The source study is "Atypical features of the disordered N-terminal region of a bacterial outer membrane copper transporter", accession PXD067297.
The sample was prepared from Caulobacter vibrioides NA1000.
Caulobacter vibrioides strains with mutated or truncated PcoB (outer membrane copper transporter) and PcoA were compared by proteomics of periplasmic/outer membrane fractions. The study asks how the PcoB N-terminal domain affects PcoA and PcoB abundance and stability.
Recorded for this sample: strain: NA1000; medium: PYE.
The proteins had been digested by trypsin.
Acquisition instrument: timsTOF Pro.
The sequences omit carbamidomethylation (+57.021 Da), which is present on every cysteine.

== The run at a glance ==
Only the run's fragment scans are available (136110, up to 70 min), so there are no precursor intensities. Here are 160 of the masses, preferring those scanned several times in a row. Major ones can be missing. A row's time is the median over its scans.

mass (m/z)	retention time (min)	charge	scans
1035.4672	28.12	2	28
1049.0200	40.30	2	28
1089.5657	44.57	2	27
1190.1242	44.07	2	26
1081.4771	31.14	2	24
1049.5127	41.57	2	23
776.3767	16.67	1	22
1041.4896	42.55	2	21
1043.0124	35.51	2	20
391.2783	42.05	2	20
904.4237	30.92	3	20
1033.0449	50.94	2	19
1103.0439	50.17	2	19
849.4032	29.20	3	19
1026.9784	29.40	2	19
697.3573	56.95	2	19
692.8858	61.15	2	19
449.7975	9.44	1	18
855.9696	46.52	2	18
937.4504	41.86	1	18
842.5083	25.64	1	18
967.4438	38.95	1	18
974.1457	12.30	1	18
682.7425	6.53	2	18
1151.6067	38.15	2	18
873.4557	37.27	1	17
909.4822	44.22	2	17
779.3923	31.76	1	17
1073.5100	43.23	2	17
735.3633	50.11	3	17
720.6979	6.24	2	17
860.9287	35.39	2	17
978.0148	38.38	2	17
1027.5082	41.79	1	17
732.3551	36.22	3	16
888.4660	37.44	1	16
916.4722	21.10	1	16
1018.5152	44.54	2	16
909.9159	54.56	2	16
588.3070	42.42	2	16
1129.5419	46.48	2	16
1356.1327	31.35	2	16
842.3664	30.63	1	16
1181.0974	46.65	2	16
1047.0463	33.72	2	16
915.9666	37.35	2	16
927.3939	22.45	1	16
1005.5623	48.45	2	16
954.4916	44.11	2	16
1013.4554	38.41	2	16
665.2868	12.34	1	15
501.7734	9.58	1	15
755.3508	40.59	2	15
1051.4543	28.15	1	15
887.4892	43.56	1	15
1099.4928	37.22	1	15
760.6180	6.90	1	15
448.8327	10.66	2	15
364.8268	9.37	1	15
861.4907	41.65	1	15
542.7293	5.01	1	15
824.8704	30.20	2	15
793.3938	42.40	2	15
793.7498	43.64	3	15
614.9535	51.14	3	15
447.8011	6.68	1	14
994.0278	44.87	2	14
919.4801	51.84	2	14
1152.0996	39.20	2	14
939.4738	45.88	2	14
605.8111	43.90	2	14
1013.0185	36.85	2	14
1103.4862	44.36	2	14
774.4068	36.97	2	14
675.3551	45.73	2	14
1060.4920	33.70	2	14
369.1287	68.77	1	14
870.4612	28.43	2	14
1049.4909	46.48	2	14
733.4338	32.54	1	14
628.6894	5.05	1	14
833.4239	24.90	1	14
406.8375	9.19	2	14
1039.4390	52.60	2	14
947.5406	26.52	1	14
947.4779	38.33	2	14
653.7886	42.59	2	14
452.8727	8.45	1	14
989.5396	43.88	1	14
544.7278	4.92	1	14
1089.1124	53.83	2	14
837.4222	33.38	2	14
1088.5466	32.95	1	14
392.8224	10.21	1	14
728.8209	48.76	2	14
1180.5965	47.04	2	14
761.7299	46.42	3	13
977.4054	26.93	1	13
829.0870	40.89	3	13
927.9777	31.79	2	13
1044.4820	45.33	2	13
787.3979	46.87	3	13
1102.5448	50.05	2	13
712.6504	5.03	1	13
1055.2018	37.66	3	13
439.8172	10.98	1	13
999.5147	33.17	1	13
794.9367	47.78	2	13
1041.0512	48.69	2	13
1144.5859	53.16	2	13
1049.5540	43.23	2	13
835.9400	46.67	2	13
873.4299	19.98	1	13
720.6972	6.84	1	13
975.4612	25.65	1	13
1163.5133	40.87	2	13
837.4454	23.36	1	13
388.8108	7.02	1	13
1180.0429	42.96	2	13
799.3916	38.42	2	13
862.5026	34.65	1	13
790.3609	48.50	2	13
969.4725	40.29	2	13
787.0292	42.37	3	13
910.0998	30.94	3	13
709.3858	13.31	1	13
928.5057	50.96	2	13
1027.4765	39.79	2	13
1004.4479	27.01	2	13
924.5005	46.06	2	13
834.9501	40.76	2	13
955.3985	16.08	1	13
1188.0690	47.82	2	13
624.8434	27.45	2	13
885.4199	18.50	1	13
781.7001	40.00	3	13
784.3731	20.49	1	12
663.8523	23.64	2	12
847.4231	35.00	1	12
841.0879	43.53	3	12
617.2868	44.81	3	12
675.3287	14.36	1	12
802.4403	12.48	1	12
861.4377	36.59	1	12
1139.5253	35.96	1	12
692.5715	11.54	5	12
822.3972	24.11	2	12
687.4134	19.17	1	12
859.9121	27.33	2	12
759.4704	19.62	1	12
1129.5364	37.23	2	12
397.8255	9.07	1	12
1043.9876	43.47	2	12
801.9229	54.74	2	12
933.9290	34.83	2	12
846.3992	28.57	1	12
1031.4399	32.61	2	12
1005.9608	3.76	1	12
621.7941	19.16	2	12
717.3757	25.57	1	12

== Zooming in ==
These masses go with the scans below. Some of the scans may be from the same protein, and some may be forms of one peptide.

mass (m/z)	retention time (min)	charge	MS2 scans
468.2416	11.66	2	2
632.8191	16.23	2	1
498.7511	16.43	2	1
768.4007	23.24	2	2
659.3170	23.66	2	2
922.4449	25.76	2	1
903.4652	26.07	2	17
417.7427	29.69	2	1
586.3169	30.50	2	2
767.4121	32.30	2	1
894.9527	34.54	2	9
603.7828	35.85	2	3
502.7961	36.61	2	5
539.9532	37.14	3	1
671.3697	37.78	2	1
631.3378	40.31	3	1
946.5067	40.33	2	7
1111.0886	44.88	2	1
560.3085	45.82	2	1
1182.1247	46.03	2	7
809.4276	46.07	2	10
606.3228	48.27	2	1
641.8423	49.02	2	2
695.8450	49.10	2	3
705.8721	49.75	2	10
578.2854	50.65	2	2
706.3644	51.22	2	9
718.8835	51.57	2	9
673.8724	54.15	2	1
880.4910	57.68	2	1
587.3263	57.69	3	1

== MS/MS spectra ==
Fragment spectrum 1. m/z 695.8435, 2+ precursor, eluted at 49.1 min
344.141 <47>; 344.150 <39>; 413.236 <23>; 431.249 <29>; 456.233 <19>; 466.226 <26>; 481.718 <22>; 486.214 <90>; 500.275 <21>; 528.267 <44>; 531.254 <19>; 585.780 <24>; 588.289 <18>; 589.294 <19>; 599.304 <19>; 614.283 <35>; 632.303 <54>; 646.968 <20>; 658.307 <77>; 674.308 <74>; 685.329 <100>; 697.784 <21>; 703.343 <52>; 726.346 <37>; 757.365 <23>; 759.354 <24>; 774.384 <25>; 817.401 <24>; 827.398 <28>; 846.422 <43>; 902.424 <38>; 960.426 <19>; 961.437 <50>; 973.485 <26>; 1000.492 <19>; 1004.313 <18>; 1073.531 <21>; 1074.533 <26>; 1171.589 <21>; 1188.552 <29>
Ranking:
- ANTPFTAAADIDLA, 0.99
Protein: S-layer protein (rsaA, P35828)
Explained peaks: 431.25 -> y4; 531.25 -> b5; 632.30 -> b6; 703.34 -> b7; 774.38 -> b8; 960.43 -> b10; 1073.53 -> b11; 1188.55 -> b12; 413.24 -> y4-H2O; 528.27 -> y5-H2O; 599.30 -> y6-H2O; 614.28 -> b6-H2O; 685.33 -> b7-H2O; 757.37 -> b8-NH3; 827.40 -> b9-H2O; 1074.53 -> b11 13C

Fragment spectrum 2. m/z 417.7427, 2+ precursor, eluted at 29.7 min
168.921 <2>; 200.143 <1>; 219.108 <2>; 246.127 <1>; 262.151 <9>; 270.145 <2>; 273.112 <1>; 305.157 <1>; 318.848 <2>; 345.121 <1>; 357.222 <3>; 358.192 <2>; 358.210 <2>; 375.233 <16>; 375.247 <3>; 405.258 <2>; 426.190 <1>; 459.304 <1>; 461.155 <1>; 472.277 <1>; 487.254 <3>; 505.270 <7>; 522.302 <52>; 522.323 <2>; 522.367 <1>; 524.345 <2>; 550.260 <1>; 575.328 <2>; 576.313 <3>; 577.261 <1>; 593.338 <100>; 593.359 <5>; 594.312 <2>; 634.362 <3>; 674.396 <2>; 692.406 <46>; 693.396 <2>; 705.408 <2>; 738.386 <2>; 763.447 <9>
Ranking:
- AAVAFLSR, 0.99
Protein: S-layer protein (rsaA, P35828)
Explained peaks: 262.15 -> y2; 375.23 -> y3; 522.30 -> y4; 593.34 -> y5; 692.41 -> y6; 763.45 -> y7; 357.22 -> y3-H2O; 358.21 -> y3-NH3; 505.27 -> y4-NH3; 575.33 -> y5-H2O; 576.31 -> y5-NH3; 674.40 -> y6-H2O

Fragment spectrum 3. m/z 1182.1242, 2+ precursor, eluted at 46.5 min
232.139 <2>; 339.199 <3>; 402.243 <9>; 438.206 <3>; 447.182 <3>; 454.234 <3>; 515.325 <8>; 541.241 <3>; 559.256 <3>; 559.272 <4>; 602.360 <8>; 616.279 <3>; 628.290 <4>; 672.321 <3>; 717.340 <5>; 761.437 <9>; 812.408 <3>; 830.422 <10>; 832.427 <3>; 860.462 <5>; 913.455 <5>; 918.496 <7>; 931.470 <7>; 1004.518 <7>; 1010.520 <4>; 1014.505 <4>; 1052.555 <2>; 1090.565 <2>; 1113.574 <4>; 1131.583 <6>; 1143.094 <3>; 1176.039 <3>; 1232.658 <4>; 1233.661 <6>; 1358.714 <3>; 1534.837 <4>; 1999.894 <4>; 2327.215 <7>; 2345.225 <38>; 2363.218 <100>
Ranking:
- AATIDSSALTTVNLSGTGTSLGIGR, 0.90
Protein: S-layer protein (rsaA, P35828)
Explained peaks: 232.14 -> y2; 402.24 -> y4; 515.33 -> y5; 602.36 -> y6; 918.50 -> y10; 1232.66 -> y13; 559.27 -> b6; 717.34 -> b8; 830.42 -> b9; 931.47 -> b10; 1131.58 -> b12; 1358.71 -> b14; 339.20 -> b4-H2O; 454.23 -> b5-H2O; 628.29 -> b7-H2O; 812.41 -> b9-H2O; 913.46 -> b10-H2O; 1014.51 -> b11-H2O; 1113.57 -> b12-H2O; 2363.22 -> precursor; 1233.66 -> y13 13C

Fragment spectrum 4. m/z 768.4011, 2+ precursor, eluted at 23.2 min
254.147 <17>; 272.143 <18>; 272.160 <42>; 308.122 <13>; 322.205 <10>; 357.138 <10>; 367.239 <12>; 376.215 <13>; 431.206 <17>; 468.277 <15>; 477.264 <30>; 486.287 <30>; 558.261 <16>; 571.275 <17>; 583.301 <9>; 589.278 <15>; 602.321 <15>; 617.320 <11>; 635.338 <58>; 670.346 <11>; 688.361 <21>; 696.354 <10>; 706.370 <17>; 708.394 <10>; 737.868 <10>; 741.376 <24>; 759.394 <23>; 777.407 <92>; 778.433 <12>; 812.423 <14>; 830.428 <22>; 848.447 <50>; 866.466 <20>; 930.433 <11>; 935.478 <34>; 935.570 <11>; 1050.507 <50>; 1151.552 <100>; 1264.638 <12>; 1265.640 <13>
Ranking:
- AVTITDSAAASATTAGK, 0.99
Protein: S-layer protein (rsaA, P35828)
Explained peaks: 376.22 -> y4; 477.26 -> y5; 635.34 -> y7; 706.37 -> y8; 777.41 -> y9; 848.45 -> y10; 935.48 -> y11; 1050.51 -> y12; 1151.55 -> y13; 1264.64 -> y14; 272.16 -> b3; 486.29 -> b5; 688.36 -> b7; 759.39 -> b8; 830.43 -> b9; 617.32 -> y7-H2O; 254.15 -> b3-H2O; 367.24 -> b4-H2O; 468.28 -> b5-H2O; 583.30 -> b6-H2O; 670.35 -> b7-H2O; 741.38 -> b8-H2O; 812.42 -> b9-H2O; 1265.64 -> y14 13C

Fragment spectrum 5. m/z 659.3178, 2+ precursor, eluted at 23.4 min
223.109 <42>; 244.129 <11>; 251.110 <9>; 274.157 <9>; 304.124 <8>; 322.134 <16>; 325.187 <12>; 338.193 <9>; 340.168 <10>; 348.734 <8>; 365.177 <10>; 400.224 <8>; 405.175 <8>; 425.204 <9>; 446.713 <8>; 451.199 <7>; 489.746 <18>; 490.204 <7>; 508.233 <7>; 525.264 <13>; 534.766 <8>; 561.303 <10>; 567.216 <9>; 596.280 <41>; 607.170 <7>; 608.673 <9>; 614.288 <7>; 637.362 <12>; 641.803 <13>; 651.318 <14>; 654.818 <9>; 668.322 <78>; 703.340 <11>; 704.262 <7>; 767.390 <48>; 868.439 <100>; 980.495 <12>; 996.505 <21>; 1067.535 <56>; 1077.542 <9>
Ranking:
- SYAQTVATAYDK, 0.99
Protein: S-layer protein (rsaA, P35828)
Explained peaks: 425.20 -> y3; 668.32 -> y6; 767.39 -> y7; 868.44 -> y8; 996.51 -> y9; 1067.54 -> y10; 322.13 -> b3; 244.13 -> y2-H2O; 489.75 -> y9-H2O++; 525.26 -> y10-H2O++; 304.12 -> b3-H2O; 703.34 -> b7-H2O; 223.11 -> a2

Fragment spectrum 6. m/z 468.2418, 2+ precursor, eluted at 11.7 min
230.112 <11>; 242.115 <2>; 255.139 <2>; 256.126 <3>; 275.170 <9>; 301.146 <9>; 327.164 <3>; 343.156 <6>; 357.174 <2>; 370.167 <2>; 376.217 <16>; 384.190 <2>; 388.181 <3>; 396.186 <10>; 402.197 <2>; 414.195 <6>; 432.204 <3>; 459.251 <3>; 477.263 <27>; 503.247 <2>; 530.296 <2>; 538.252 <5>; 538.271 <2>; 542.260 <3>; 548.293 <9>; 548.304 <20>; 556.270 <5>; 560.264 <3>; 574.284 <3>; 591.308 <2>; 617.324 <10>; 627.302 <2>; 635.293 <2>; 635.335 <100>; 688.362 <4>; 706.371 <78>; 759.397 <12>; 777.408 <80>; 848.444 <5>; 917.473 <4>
Against scan 4, this peptide measures about 600.32 Da lighter. The peaks in common include that scan's y4, y5, y7, y8, y9 and y10. Moved by the same mass: that scan's b9 to 230.11 (b3 here).
Ranking:
- SAAASATTAGK, 0.99
Protein: S-layer protein (rsaA, P35828)
Explained peaks: 275.17 -> y3; 376.22 -> y4; 477.26 -> y5; 548.30 -> y6; 635.34 -> y7; 706.37 -> y8; 777.41 -> y9; 848.44 -> y10; 230.11 -> b3; 301.15 -> b4; 388.18 -> b5; 560.26 -> b7; 459.25 -> y5-H2O; 530.30 -> y6-H2O; 617.32 -> y7-H2O; 688.36 -> y8-H2O; 759.40 -> y9-H2O; 370.17 -> b5-H2O; 542.26 -> b7-H2O

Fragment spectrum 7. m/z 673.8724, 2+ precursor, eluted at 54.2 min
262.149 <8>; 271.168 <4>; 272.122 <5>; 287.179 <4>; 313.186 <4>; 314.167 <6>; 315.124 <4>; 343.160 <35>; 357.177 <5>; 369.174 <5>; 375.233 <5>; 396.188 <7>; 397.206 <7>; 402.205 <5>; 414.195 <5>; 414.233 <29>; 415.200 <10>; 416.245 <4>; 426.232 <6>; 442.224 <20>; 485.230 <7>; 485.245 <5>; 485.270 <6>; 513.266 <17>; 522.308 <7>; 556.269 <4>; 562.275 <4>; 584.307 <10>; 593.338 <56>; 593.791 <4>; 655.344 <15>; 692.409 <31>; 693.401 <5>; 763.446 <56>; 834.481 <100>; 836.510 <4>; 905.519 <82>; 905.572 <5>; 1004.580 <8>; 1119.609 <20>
Relative to scan 2, the neutral mass is about 512.26 Da heavier. Recurring here: that scan's y2, y3, y4, y5, y6 and y7.
Ranking:
- AGVDVAAAVAFLSR, 0.99
Protein: S-layer protein (rsaA, P35828)
Explained peaks: 262.15 -> y2; 375.23 -> y3; 522.31 -> y4; 593.34 -> y5; 692.41 -> y6; 763.45 -> y7; 834.48 -> y8; 905.52 -> y9; 1004.58 -> y10; 1119.61 -> y11; 343.16 -> b4; 442.22 -> b5; 513.27 -> b6; 584.31 -> b7; 655.34 -> b8; 414.23 -> a5; 485.27 -> a6; 272.12 -> GVD internal; 313.19 -> VAAA internal; 357.18 -> DVAA internal

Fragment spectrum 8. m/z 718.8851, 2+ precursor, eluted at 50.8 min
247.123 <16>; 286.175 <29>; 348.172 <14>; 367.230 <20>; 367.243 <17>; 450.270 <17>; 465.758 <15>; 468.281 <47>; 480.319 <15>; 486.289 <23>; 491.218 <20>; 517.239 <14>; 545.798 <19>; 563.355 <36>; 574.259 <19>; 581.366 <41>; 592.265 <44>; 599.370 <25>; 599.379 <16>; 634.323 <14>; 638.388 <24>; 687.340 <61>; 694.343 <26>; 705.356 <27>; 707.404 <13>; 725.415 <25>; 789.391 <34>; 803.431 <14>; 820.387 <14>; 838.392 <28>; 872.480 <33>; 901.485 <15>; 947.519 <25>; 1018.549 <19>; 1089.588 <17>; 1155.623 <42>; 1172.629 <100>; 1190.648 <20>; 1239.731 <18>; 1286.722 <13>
Ranking:
- IATVTLGSFGAATID, 0.99
Protein: S-layer protein (rsaA, P35828)
Explained peaks: 348.17 -> y3; 694.34 -> y7; 838.39 -> y9; 286.18 -> b3; 486.29 -> b5; 599.38 -> b6; 947.52 -> b10; 1018.55 -> b11; 1089.59 -> b12; 1190.65 -> b13; 820.39 -> y9-H2O; 367.23 -> b4-H2O; 468.28 -> b5-H2O; 581.37 -> b6-H2O; 638.39 -> b7-H2O; 725.42 -> b8-H2O; 872.48 -> b9-H2O; 1172.63 -> b13-H2O

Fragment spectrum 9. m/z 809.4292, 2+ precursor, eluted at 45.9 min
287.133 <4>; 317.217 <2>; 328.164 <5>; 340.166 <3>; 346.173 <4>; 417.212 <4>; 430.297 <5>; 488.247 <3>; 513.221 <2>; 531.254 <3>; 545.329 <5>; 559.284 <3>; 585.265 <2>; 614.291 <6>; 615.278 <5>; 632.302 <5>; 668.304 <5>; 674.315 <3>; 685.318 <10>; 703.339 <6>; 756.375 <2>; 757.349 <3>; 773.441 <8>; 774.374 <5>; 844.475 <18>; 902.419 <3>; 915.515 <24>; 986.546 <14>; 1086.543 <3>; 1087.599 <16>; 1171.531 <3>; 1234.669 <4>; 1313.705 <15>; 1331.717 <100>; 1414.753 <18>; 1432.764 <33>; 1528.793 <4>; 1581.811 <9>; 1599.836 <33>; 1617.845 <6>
Against scan 1, the neutral mass is about 227.17 Da heavier. The peaks in common include that scan's b5, b6, b7 and b8.
Ranking:
- ANTPFTAAADIDLAVK, 0.99
Protein: S-layer protein (rsaA, P35828)
Explained peaks: 317.22 -> y3; 430.30 -> y4; 545.33 -> y5; 773.44 -> y7; 844.48 -> y8; 915.52 -> y9; 986.55 -> y10; 1087.60 -> y11; 1234.67 -> y12; 1331.72 -> y13; 1432.76 -> y14; 287.13 -> b3; 531.25 -> b5; 632.30 -> b6; 703.34 -> b7; 774.37 -> b8; 1313.71 -> y13-H2O; 1414.75 -> y14-H2O; 1528.79 -> y15-H2O; 614.29 -> b6-H2O; 615.28 -> b6-NH3; 685.32 -> b7-H2O; 756.38 -> b8-H2O; 757.35 -> b8-NH3; 1171.53 -> b12-NH3; 1617.85 -> precursor; 328.16 -> TPF-H2O internal; 346.17 -> TPF internal; 417.21 -> PFTA internal; 488.25 -> PFTAA internal; 559.28 -> PFTAAA internal

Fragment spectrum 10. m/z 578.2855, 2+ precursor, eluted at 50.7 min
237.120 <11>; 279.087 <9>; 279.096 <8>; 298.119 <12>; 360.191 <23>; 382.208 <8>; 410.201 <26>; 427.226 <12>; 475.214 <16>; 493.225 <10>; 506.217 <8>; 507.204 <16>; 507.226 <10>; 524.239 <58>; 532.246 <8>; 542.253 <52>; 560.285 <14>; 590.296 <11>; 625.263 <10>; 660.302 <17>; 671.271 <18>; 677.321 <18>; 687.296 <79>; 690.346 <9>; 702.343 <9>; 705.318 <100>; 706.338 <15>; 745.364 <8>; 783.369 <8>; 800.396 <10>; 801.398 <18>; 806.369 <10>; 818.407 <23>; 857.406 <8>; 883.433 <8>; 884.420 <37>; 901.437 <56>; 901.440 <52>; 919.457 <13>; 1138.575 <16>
Ranking:
- QANIDYLTAF, 0.99
Protein: S-layer protein (rsaA, P35828)
Explained peaks: 237.12 -> y2; 427.23 -> b4; 542.25 -> b5; 705.32 -> b6; 818.41 -> b7; 919.46 -> b8; 410.20 -> b4-NH3; 524.24 -> b5-H2O; 687.30 -> b6-H2O; 800.40 -> b7-H2O; 901.44 -> b8-H2O; 677.32 -> a6; 279.10 -> DY internal; 493.23 -> DYLT internal

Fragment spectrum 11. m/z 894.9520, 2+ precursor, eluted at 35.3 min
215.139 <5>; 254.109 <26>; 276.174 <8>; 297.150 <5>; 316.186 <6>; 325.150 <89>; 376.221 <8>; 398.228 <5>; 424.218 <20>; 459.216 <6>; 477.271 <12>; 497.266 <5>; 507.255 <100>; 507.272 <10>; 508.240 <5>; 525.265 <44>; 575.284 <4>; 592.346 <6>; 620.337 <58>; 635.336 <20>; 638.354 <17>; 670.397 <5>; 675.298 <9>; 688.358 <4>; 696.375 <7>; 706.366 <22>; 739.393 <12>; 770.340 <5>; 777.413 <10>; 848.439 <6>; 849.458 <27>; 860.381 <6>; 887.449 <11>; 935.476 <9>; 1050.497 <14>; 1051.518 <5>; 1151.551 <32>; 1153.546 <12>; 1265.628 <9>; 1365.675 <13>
Compared with scan 4, this peptide measures about 253.10 Da heavier. Recurring here: that scan's y5, y7, y8, y9, y10, y11, y12 and y13. Shifted by that mass: scan 4's b3 to 525.27 (b6 here), b5 to 739.39 (b8 here).
Ranking:
- VN(-nh3)GAVTITDSAAASATTAGK, 0.70
Protein: S-layer protein (rsaA, P35828), if the peptide is right
Explained peaks: 376.22 -> y4; 477.27 -> y5; 635.34 -> y7; 706.37 -> y8; 777.41 -> y9; 848.44 -> y10; 935.48 -> y11; 1050.50 -> y12; 1151.55 -> y13; 1365.68 -> y15; 254.11 -> b3; 325.15 -> b4; 424.22 -> b5; 525.27 -> b6; 638.35 -> b7; 739.39 -> b8; 688.36 -> y8-H2O; 507.26 -> b6-H2O; 508.24 -> b6-NH3; 620.34 -> b7-H2O; 215.14 -> TI internal; 316.19 -> TIT internal

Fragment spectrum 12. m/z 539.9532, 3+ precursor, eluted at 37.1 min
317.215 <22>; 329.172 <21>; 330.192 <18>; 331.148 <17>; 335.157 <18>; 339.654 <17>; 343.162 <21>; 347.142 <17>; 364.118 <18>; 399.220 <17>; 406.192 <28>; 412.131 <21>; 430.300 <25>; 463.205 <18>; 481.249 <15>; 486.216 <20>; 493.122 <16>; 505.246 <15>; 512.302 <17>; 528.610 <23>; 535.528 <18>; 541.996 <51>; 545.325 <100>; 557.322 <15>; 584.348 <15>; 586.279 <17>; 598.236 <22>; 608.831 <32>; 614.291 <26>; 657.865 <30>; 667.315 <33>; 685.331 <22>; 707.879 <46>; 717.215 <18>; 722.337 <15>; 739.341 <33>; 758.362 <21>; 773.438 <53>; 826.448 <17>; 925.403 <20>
Same neutral mass as scan 9, at another charge, but 9 min earlier. The peaks in common include that scan's y3, y4, y5 and y7.
Ranking:
- ANTPFTAAADIDLAVK, 0.90
Protein: S-layer protein (rsaA, P35828)
Explained peaks: 317.22 -> y3; 430.30 -> y4; 545.33 -> y5; 773.44 -> y7; 608.83 -> y12-H2O++; 707.88 -> y14-H2O++; 614.29 -> b6-H2O; 685.33 -> b7-H2O

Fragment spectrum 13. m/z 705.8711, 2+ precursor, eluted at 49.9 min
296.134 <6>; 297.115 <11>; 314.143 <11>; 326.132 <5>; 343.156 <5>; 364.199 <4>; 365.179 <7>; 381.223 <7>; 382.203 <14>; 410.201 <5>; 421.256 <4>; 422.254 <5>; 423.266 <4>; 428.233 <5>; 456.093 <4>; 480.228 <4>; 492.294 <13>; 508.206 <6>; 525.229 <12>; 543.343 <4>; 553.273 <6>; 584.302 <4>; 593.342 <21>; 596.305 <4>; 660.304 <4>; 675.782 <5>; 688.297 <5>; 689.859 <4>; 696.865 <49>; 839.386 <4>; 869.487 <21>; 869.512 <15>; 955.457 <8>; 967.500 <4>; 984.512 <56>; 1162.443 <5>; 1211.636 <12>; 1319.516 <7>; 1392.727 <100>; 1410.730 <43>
Ranking:
- QANIDYLTAFVR, 0.99
Protein: S-layer protein (rsaA, P35828)
Explained peaks: 421.26 -> y3; 492.29 -> y4; 593.34 -> y5; 869.49 -> y7; 984.51 -> y8; 1211.64 -> y10; 314.14 -> b3; 967.50 -> y8-NH3; 296.13 -> b3-H2O; 297.12 -> b3-NH3; 410.20 -> b4-NH3; 525.23 -> b5-NH3; 688.30 -> b6-NH3; 696.87 -> precursor-H2O++; 1410.73 -> precursor

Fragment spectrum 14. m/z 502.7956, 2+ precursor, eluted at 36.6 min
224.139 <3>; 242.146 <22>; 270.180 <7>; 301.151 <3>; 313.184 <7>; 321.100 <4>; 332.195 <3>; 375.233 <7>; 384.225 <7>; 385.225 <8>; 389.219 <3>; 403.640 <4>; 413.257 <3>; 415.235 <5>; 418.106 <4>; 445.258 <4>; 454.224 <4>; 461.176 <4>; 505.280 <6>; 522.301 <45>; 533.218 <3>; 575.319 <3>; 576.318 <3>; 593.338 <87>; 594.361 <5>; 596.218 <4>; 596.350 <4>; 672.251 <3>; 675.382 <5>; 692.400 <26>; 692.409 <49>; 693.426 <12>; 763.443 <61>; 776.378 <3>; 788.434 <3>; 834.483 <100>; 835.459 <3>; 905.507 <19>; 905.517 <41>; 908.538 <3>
Relative to scan 2, the neutral mass is about 170.11 Da heavier. Shared peaks include that scan's y3, y4, y5, y6 and y7.
Ranking:
- VAAAVAFLSR, 0.99
Protein: S-layer protein (rsaA, P35828)
Explained peaks: 375.23 -> y3; 522.30 -> y4; 593.34 -> y5; 692.41 -> y6; 763.44 -> y7; 834.48 -> y8; 905.52 -> y9; 242.15 -> b3; 313.18 -> b4; 505.28 -> y4-NH3; 576.32 -> y5-NH3; 675.38 -> y6-NH3; 224.14 -> b3-H2O; 332.20 -> AFL internal; 389.22 -> AVAF internal

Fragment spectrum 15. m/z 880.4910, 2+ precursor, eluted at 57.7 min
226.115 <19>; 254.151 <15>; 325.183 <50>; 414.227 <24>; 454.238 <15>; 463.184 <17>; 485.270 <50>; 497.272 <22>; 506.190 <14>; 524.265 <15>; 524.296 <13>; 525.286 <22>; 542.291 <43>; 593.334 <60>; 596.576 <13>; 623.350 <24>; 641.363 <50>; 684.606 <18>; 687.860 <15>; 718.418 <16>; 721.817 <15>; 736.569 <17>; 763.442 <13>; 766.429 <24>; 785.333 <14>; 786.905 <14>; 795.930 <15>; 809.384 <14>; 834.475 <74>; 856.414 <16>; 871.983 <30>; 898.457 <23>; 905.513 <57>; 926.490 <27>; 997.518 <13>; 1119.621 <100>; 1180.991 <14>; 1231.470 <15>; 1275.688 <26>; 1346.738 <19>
Compared with scan 7, this peptide measures about 413.24 Da heavier. Recurring here: that scan's y5, y7, y8, y9 and y11. Shifted by that mass: scan 7's b6 to 926.49 (b11 here).
Ranking:
- AVATAAGVDVAAAVAFLSR, 0.90
Protein: S-layer protein (rsaA, P35828)
Explained peaks: 593.33 -> y5; 763.44 -> y7; 834.48 -> y8; 905.51 -> y9; 1119.62 -> y11; 1275.69 -> y13; 1346.74 -> y14; 414.23 -> b5; 485.27 -> b6; 542.29 -> b7; 641.36 -> b8; 926.49 -> b11; 997.52 -> b12; 325.18 -> b4-H2O; 623.35 -> b8-H2O; 871.98 -> precursor-NH3++

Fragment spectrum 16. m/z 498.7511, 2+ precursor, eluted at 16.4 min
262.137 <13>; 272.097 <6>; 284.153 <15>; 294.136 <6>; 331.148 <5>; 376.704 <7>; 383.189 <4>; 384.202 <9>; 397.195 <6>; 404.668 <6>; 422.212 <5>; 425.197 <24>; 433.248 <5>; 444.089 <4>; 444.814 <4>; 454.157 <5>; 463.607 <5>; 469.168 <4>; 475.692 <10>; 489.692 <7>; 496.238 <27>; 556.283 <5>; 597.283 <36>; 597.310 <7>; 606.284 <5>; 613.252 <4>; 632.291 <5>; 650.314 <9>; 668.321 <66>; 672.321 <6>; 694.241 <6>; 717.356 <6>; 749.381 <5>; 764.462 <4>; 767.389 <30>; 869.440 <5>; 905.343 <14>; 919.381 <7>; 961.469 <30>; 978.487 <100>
Compared with scan 5, the neutral mass is about 321.13 Da lighter. Recurring here: scan 5's y3, y6 and y7.
Ranking:
- QTVATAYDK, 0.99
Protein: S-layer protein (rsaA, P35828)
Explained peaks: 262.14 -> y2; 425.20 -> y3; 496.24 -> y4; 597.28 -> y5; 668.32 -> y6; 767.39 -> y7; 384.20 -> y7++; 650.31 -> y6-H2O; 749.38 -> y7-H2O; 383.19 -> b4-NH3; 717.36 -> b7-H2O

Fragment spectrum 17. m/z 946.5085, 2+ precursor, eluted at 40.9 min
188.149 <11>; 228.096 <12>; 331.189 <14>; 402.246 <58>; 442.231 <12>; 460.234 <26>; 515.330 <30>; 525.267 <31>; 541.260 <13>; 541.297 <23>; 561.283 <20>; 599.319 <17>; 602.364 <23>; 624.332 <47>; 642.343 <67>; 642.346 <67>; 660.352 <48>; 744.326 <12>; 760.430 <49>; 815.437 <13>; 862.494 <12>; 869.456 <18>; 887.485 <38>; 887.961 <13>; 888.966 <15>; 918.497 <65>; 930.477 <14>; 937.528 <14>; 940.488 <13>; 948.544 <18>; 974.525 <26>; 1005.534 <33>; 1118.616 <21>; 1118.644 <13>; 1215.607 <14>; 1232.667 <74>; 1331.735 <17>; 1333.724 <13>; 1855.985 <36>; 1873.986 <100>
Compared with scan 3, this peptide measures about 471.23 Da lighter. The peaks in common include scan 3's y4, y5, y6, y10 and y13. Shifted by that mass: that scan's b10 to 460.23 (b5 here), b12 to 660.35 (b7 here), b14 to 887.49 (b9 here).
Ranking:
- SSALTTVNLSGTGTSLGIGR, 0.99
Protein: S-layer protein (rsaA, P35828)
Explained peaks: 402.25 -> y4; 515.33 -> y5; 602.36 -> y6; 760.43 -> y8; 918.50 -> y10; 1005.53 -> y11; 1118.62 -> y12; 1232.67 -> y13; 1331.74 -> y14; 460.23 -> b5; 561.28 -> b6; 660.35 -> b7; 887.49 -> b9; 974.53 -> b10; 815.44 -> y17-NH3++; 228.10 -> b3-H2O; 442.23 -> b5-H2O; 642.35 -> b7-H2O; 869.46 -> b9-H2O

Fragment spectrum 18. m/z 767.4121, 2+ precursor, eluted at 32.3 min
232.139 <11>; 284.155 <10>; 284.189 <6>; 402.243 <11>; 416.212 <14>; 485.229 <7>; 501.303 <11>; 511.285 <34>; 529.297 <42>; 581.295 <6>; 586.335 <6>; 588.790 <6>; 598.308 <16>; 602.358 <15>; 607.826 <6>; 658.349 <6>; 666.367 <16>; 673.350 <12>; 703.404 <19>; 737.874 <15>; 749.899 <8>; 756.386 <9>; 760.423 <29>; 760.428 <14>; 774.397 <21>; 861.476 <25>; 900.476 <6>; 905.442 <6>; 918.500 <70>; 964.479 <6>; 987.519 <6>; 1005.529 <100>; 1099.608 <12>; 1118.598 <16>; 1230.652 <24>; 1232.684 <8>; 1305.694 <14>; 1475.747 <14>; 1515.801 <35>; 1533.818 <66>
Compared with scan 17, the neutral mass is about 358.19 Da lighter. Shared peaks include that scan's y4, y6, y8, y10, y11 and y12. Shifted by that mass: that scan's b9 to 529.30 (b5 here).
Ranking:
- TTVNLSGTGTSLGIGR, 0.99
Protein: S-layer protein (rsaA, P35828)
Explained peaks: 232.14 -> y2; 402.24 -> y4; 602.36 -> y6; 703.40 -> y7; 760.43 -> y8; 861.48 -> y9; 918.50 -> y10; 1005.53 -> y11; 1118.60 -> y12; 666.37 -> y14++; 416.21 -> b4; 529.30 -> b5; 673.35 -> b7; 774.40 -> b8; 900.48 -> y10-H2O; 987.52 -> y11-H2O; 607.83 -> y13-H2O++; 511.29 -> b5-H2O; 756.39 -> b8-H2O; 501.30 -> a5; 1533.82 -> precursor

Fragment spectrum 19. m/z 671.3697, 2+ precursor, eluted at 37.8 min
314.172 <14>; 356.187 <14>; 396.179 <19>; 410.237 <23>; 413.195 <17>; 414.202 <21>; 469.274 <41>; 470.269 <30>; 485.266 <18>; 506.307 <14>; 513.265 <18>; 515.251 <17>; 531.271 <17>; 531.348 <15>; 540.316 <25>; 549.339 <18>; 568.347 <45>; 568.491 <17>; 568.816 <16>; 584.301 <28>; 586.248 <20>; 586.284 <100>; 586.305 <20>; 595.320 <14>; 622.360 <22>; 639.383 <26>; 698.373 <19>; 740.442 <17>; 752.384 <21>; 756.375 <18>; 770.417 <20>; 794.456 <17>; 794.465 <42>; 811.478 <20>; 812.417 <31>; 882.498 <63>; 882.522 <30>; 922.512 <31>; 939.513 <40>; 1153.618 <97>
Ranking:
- IIGNAVATAAGVDVA, 0.99
Protein: S-layer protein (rsaA, P35828)
Explained peaks: 531.27 -> y6; 469.27 -> b5; 568.35 -> b6; 639.38 -> b7; 740.44 -> b8; 811.48 -> b9; 882.50 -> b10; 939.51 -> b11; 1153.62 -> b13; 513.27 -> y6-H2O; 584.30 -> y7-H2O; 756.38 -> y9-H2O; 622.36 -> b7-NH3; 794.46 -> b9-NH3; 922.51 -> b11-NH3; 314.17 -> VDV internal

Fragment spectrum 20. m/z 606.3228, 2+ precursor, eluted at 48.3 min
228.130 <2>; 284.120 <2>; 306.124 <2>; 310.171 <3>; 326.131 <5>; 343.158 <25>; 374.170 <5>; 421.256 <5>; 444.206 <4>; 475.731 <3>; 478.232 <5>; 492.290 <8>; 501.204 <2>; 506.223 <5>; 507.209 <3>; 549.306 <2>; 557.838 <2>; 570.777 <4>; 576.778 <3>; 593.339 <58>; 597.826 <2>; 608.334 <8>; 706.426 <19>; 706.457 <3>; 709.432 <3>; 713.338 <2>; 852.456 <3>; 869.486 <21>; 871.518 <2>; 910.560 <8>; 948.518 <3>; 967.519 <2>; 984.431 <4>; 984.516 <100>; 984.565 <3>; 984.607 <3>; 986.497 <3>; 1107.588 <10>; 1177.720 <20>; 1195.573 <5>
Relative to scan 13, this peptide measures about 199.10 Da lighter. Shared peaks include scan 13's y3, y4, y5, y7 and y8.
Ranking:
- NIDYLTAFVR, 0.99
Protein: S-layer protein (rsaA, P35828)
Explained peaks: 421.26 -> y3; 492.29 -> y4; 593.34 -> y5; 706.43 -> y6; 869.49 -> y7; 984.52 -> y8; 549.31 -> y9++; 343.16 -> b3; 506.22 -> b4; 852.46 -> y7-NH3; 326.13 -> b3-NH3; 478.23 -> a4

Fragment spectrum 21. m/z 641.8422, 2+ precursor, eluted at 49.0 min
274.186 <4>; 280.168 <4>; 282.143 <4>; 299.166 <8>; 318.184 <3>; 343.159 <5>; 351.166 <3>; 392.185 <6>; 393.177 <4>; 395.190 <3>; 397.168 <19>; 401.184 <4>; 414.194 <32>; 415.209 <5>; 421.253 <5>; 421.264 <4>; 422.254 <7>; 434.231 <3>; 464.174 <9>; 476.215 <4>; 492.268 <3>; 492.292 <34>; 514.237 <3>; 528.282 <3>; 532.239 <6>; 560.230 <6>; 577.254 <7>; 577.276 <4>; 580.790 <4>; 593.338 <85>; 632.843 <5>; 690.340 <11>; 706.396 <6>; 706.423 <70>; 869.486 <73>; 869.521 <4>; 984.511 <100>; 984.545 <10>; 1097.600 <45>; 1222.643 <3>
Relative to scan 20, this peptide measures about 71.04 Da heavier. The peaks in common include that scan's y3, y4, y5, y6, y7 and y8. Moved by the same mass: that scan's b3 to 414.19 (b4 here), b4 to 577.25 (b5 here).
Ranking:
- ANIDYLTAFVR, 0.99
Protein: S-layer protein (rsaA, P35828)
Explained peaks: 274.19 -> y2; 421.25 -> y3; 492.29 -> y4; 593.34 -> y5; 706.42 -> y6; 869.49 -> y7; 984.51 -> y8; 1097.60 -> y9; 299.17 -> b3; 414.19 -> b4; 577.25 -> b5; 690.34 -> b6; 282.14 -> b3-NH3; 397.17 -> b4-NH3; 560.23 -> b5-NH3; 632.84 -> precursor-H2O++; 343.16 -> NID internal

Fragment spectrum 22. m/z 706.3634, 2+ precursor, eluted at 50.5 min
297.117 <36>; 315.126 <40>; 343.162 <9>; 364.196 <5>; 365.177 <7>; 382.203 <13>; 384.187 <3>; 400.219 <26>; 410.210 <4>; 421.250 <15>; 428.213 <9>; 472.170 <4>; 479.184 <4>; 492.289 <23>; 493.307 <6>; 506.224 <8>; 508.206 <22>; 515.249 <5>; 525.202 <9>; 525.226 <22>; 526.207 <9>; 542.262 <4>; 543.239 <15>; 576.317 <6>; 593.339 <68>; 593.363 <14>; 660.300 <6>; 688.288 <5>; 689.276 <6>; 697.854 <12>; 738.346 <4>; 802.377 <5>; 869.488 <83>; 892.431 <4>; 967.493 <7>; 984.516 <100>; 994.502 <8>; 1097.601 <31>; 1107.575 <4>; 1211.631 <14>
Compared with scan 13, the neutral mass is about 0.98 Da heavier. The peaks in common include that scan's y3, y4, y5, y7, y8 and y10. Moved by the same mass: scan 13's b3 to 315.13.
Ranking:
- Q(deam)ANIDYLTAFVR, 0.98
Protein: S-layer protein (rsaA, P35828)
Explained peaks: 421.25 -> y3; 492.29 -> y4; 593.34 -> y5; 869.49 -> y7; 984.52 -> y8; 1097.60 -> y9; 1211.63 -> y10; 315.13 -> b3; 428.21 -> b4; 543.24 -> b5; 576.32 -> y5-NH3; 967.49 -> y8-NH3; 297.12 -> b3-H2O; 410.21 -> b4-H2O; 525.23 -> b5-H2O; 526.21 -> b5-NH3; 688.29 -> b6-H2O; 689.28 -> b6-NH3; 802.38 -> b7-NH3; 400.22 -> a4; 697.85 -> precursor-NH3++; 343.16 -> NID internal; 506.22 -> NIDY internal

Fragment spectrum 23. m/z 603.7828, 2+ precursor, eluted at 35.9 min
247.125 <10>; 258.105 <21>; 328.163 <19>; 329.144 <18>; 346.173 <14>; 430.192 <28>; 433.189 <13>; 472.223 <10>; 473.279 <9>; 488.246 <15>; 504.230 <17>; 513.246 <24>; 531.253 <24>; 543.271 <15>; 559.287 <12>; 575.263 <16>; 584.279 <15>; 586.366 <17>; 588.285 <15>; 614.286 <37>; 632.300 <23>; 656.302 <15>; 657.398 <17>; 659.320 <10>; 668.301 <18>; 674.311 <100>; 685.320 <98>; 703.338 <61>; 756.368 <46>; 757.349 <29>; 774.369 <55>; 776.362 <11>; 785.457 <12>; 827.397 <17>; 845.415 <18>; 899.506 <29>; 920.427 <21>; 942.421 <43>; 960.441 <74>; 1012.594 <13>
Compared with scan 1, the neutral mass is about 184.12 Da lighter. Shared peaks include scan 1's b5, b6, b7, b8 and b10. Shifted by that mass: that scan's y4 to 247.13 (y2 here).
Ranking:
- ANTPFTAAADID, 0.99
Protein: S-layer protein (rsaA, P35828)
Explained peaks: 247.13 -> y2; 433.19 -> y4; 504.23 -> y5; 575.26 -> y6; 920.43 -> y9; 531.25 -> b5; 632.30 -> b6; 703.34 -> b7; 774.37 -> b8; 845.42 -> b9; 960.44 -> b10; 513.25 -> b5-H2O; 614.29 -> b6-H2O; 685.32 -> b7-H2O; 756.37 -> b8-H2O; 757.35 -> b8-NH3; 827.40 -> b9-H2O; 942.42 -> b10-H2O; 258.11 -> AAD internal; 328.16 -> TPF-H2O internal; 329.14 -> AAAD internal; 346.17 -> TPF internal; 488.25 -> PFTAA internal; 559.29 -> PFTAAA internal

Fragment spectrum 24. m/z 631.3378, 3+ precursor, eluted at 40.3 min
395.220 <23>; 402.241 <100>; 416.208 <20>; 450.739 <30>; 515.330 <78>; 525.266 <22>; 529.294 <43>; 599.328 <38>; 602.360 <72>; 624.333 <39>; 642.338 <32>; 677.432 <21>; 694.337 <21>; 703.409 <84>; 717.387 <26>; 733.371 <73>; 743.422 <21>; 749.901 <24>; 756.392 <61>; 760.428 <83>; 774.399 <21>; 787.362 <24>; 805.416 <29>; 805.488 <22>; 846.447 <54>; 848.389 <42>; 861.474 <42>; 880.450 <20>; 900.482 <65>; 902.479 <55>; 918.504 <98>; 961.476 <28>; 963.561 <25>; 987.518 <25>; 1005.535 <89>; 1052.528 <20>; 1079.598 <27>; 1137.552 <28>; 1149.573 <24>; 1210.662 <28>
The same neutral mass as scan 17, in a different charge state. Shared peaks include scan 17's y4, y5, y6, y8, y10 and y11.
Ranking:
- SSALTTVNLSGTGTSLGIGR, 0.90
Protein: S-layer protein (rsaA, P35828)
Explained peaks: 402.24 -> y4; 515.33 -> y5; 602.36 -> y6; 703.41 -> y7; 760.43 -> y8; 861.47 -> y9; 918.50 -> y10; 1005.54 -> y11; 774.40 -> b8; 900.48 -> y10-H2O; 987.52 -> y11-H2O; 642.34 -> b7-H2O; 756.39 -> b8-H2O

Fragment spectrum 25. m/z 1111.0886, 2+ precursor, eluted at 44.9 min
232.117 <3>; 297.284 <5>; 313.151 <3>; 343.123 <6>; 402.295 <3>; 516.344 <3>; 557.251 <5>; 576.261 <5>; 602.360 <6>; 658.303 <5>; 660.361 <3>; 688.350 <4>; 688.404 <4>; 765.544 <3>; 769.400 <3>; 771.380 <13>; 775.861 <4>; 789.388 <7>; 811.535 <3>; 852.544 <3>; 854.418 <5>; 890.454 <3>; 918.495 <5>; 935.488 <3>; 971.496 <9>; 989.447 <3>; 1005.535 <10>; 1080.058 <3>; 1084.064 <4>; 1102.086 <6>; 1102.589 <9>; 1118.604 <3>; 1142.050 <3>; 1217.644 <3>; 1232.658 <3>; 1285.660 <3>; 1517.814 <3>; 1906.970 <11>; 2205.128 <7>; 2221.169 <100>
Compared with scan 3, the neutral mass is about 142.07 Da lighter. Recurring here: scan 3's y6, y10 and y13. Moved by the same mass: scan 3's b9 to 688.35 (b7 here), b10 to 789.39 (b8 here).
Ranking:
- TIDSSALTTVNLSGTGTSLGIGR, 0.90
Protein: S-layer protein (rsaA, P35828)
Explained peaks: 602.36 -> y6; 918.50 -> y10; 1005.54 -> y11; 1118.60 -> y12; 1232.66 -> y13; 688.35 -> b7; 789.39 -> b8; 890.45 -> b9; 557.25 -> b6-H2O; 771.38 -> b8-H2O; 971.50 -> b10-H2O; 1285.66 -> b13-H2O; 1102.09 -> precursor-H2O++; 1102.59 -> precursor-NH3++; 2221.17 -> precursor

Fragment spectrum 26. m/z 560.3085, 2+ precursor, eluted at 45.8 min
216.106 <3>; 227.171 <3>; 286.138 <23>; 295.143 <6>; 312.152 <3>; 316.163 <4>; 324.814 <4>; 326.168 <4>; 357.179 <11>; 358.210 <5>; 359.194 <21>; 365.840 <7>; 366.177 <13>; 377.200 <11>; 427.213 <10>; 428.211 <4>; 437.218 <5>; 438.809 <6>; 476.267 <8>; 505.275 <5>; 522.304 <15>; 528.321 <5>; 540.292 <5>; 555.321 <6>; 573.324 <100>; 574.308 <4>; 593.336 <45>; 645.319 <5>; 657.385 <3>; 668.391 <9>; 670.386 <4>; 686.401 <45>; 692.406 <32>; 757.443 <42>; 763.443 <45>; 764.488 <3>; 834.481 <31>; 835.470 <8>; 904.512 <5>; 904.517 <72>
Compared with scan 14, this peptide measures about 115.03 Da heavier. Recurring here: that scan's y4, y5, y6, y7 and y8. Shifted by that mass: that scan's b3 to 357.18 (b4 here), b4 to 428.21 (b5 here).
Ranking:
- DVAAAVAFLSR, 0.99
Protein: S-layer protein (rsaA, P35828)
Explained peaks: 522.30 -> y4; 593.34 -> y5; 692.41 -> y6; 763.44 -> y7; 834.48 -> y8; 286.14 -> b3; 357.18 -> b4; 428.21 -> b5; 358.21 -> y3-NH3; 505.28 -> y4-NH3

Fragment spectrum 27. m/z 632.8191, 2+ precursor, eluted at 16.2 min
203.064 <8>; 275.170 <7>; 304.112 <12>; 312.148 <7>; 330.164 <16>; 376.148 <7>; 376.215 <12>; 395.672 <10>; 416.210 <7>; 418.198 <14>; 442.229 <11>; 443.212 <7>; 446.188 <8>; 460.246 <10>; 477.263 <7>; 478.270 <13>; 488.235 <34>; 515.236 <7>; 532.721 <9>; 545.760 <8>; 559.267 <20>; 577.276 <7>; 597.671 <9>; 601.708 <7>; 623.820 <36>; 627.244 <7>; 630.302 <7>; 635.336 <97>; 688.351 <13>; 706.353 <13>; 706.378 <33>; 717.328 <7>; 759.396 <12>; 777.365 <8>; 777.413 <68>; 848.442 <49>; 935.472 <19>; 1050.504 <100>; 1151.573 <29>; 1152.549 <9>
Compared with scan 4, this peptide measures about 271.16 Da lighter. The peaks in common include that scan's y5, y7, y8, y9, y10, y11, y12 and y13. Moved by the same mass: scan 4's b8 to 488.24 (b5 here), b9 to 559.27 (b6 here).
Ranking:
- ITDSAAASATTAGK, 0.99
Protein: S-layer protein (rsaA, P35828)
Explained peaks: 275.17 -> y3; 376.22 -> y4; 477.26 -> y5; 635.34 -> y7; 706.38 -> y8; 777.41 -> y9; 848.44 -> y10; 935.47 -> y11; 1050.50 -> y12; 1151.57 -> y13; 330.16 -> b3; 488.24 -> b5; 559.27 -> b6; 630.30 -> b7; 717.33 -> b8; 460.25 -> y5-NH3; 688.35 -> y8-H2O; 759.40 -> y9-H2O; 416.21 -> y10-NH3++; 623.82 -> precursor-H2O++; 203.06 -> DS internal; 304.11 -> TDS internal

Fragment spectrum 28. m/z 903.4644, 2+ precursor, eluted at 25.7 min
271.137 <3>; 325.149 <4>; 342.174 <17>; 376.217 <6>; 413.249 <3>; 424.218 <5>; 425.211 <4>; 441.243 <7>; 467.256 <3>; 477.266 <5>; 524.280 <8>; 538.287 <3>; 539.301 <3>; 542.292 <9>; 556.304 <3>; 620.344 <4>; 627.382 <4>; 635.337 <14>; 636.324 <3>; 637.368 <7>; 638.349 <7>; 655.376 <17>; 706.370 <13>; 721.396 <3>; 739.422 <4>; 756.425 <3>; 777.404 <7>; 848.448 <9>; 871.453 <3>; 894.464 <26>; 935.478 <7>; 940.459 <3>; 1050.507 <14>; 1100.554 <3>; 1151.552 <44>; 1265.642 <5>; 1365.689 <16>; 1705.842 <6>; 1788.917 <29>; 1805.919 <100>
Relative to scan 4, the neutral mass is about 270.13 Da heavier. The peaks in common include scan 4's y5, y7, y8, y9, y10, y11, y12 and y13. Shifted by that mass: that scan's b3 to 542.29 (b6 here), b5 to 756.43 (b8 here), b9 to 1100.55 (b12 here).
Ranking:
- VNGAVTITDSAAASATTAGK, 0.98
Protein: S-layer protein (rsaA, P35828)
Explained peaks: 376.22 -> y4; 477.27 -> y5; 635.34 -> y7; 706.37 -> y8; 777.40 -> y9; 848.45 -> y10; 935.48 -> y11; 1050.51 -> y12; 1151.55 -> y13; 1365.69 -> y15; 271.14 -> b3; 342.17 -> b4; 441.24 -> b5; 542.29 -> b6; 655.38 -> b7; 756.43 -> b8; 871.45 -> b9; 1100.55 -> b12; 325.15 -> b4-NH3; 424.22 -> b5-NH3; 524.28 -> b6-H2O; 637.37 -> b7-H2O; 638.35 -> b7-NH3; 940.46 -> b10-H2O; 413.25 -> a5; 627.38 -> a7; 894.46 -> precursor-H2O++; 1805.92 -> precursor

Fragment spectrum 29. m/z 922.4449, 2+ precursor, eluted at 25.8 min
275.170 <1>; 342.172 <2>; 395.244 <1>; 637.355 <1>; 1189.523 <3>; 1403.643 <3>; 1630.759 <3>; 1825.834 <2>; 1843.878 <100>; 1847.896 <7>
Ranking:
- VNGAVTITDSAAASATTAGK and a potassium ion in place of a proton (+37.956 Da), position not fixed by the fragments, 0.40
Protein: S-layer protein (rsaA, P35828), if the peptide is right
Explained peaks: 275.17 -> y3; 1189.52 -> y13; 1403.64 -> y15; 1630.76 -> y18; 342.17 -> b4; 637.36 -> b7-H2O; 1843.88 -> precursor

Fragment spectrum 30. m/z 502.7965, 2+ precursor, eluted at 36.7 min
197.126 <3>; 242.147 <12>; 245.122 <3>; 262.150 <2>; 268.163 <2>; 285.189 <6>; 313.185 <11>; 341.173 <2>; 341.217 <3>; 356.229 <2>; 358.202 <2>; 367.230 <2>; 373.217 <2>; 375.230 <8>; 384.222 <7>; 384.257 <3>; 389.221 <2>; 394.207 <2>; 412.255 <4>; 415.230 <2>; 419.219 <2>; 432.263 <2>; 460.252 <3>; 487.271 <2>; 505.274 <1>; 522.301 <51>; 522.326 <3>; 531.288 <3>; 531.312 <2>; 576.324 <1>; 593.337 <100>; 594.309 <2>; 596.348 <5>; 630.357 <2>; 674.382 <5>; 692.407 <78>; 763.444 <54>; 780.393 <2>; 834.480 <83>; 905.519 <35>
The same precursor as scan 14 and at about the same time. Recurring here: scan 14's b4, y3, y4, y5, y6, y7, y8 and y9.
Ranking:
- VAAAVAFLSR, 0.99
Protein: S-layer protein (rsaA, P35828)
Explained peaks: 262.15 -> y2; 375.23 -> y3; 522.30 -> y4; 593.34 -> y5; 692.41 -> y6; 763.44 -> y7; 834.48 -> y8; 905.52 -> y9; 242.15 -> b3; 313.19 -> b4; 412.26 -> b5; 630.36 -> b7; 245.12 -> y2-NH3; 358.20 -> y3-NH3; 505.27 -> y4-NH3; 373.22 -> y7-H2O++; 285.19 -> a4; 384.26 -> a5

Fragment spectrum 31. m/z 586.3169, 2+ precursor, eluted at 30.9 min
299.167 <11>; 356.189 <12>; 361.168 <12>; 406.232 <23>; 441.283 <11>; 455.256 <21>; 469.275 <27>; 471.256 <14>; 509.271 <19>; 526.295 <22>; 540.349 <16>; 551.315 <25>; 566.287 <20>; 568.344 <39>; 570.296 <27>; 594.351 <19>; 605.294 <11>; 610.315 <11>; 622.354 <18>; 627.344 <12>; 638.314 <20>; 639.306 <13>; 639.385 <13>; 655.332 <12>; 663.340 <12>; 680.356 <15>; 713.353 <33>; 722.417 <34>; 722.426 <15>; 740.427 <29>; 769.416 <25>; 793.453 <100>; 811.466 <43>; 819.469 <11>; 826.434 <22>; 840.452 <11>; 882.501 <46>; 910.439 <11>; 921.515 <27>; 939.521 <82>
Against scan 19, this peptide measures about 170.11 Da lighter. The peaks in common include scan 19's b5, b6, b7, b8, b9, b10 and b11. Moved by the same mass: that scan's y6 to 361.17 (y4 here).
Ranking:
- IIGNAVATAAGVD, 0.99
Protein: S-layer protein (rsaA, P35828)
Explained peaks: 361.17 -> y4; 469.28 -> b5; 568.34 -> b6; 639.39 -> b7; 740.43 -> b8; 811.47 -> b9; 882.50 -> b10; 939.52 -> b11; 551.32 -> b6-NH3; 622.35 -> b7-NH3; 722.42 -> b8-H2O; 793.45 -> b9-H2O; 921.52 -> b11-H2O; 441.28 -> a5; 540.35 -> a6; 356.19 -> IGNA internal

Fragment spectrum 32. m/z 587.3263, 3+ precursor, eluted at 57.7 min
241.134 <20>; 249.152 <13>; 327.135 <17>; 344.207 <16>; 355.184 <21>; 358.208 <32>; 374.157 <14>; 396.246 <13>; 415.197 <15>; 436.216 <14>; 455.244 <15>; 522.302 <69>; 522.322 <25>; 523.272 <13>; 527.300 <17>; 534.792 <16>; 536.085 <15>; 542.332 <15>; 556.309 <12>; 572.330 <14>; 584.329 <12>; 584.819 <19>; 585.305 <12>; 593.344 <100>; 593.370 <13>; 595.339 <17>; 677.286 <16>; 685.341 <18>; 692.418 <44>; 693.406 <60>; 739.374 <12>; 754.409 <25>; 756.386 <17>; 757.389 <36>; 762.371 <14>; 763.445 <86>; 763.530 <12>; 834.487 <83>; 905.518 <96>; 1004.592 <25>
Same neutral mass as scan 15, at another charge and at about the same time. Recurring here: that scan's y5, y7, y8 and y9.
Ranking:
- AVATAAGVDVAAAVAFLSR, 0.90
Protein: S-layer protein (rsaA, P35828)
Explained peaks: 522.30 -> y4; 593.34 -> y5; 692.42 -> y6; 763.45 -> y7; 834.49 -> y8; 905.52 -> y9; 1004.59 -> y10; 756.39 -> b9; 358.21 -> y3-NH3

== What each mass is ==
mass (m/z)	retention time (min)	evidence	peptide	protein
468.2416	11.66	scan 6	SAAASATTAGK	rsaA
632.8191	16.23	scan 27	ITDSAAASATTAGK	rsaA
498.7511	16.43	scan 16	QTVATAYDK	rsaA
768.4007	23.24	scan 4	AVTITDSAAASATTAGK	rsaA
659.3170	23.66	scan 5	SYAQTVATAYDK	rsaA
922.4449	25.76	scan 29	VNGAVTITDSAAASATTAGK with a potassium ion in place of a proton (+37.956 Da) (unlocalised) (only a guess)	rsaA, if the peptide is right
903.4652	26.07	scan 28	VNGAVTITDSAAASATTAGK	rsaA
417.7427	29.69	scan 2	AAVAFLSR	rsaA
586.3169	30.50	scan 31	IIGNAVATAAGVD	rsaA
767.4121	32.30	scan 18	TTVNLSGTGTSLGIGR	rsaA
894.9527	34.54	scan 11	VN(-nh3)GAVTITDSAAASATTAGK (uncertain)	rsaA, if the peptide is right
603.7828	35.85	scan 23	ANTPFTAAADID	rsaA
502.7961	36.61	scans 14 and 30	VAAAVAFLSR	rsaA
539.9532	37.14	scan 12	ANTPFTAAADIDLAVK	rsaA
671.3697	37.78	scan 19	IIGNAVATAAGVDVA	rsaA
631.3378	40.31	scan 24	SSALTTVNLSGTGTSLGIGR	rsaA
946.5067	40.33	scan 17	SSALTTVNLSGTGTSLGIGR	rsaA
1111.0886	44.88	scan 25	TIDSSALTTVNLSGTGTSLGIGR	rsaA
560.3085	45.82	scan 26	DVAAAVAFLSR	rsaA
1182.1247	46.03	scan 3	AATIDSSALTTVNLSGTGTSLGIGR	rsaA
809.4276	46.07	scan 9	ANTPFTAAADIDLAVK	rsaA
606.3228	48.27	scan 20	NIDYLTAFVR	rsaA
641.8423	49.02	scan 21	ANIDYLTAFVR	rsaA
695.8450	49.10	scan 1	ANTPFTAAADIDLA	rsaA
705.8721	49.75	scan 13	QANIDYLTAFVR	rsaA
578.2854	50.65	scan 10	QANIDYLTAF	rsaA
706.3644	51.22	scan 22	Q(deam)ANIDYLTAFVR	rsaA
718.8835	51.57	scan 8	IATVTLGSFGAATID	rsaA
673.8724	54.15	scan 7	AGVDVAAAVAFLSR	rsaA
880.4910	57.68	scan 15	AVATAAGVDVAAAVAFLSR	rsaA
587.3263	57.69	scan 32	AVATAAGVDVAAAVAFLSR	rsaA

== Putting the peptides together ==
- Scans 1, 2, 3, 4, 5, 6, 7, 8, 9, 10, 12, 13, 14, 15, 16, 17, 18, 19, 20, 21, 22, 23, 24, 25, 26, 27, 28, 30, 31 and 32: 25 peptides of S-layer protein (rsaA, P35828). These scans cover residues 131-193 and 475-529 of its 1026 residues. Scans 11 and 29 may belong here too.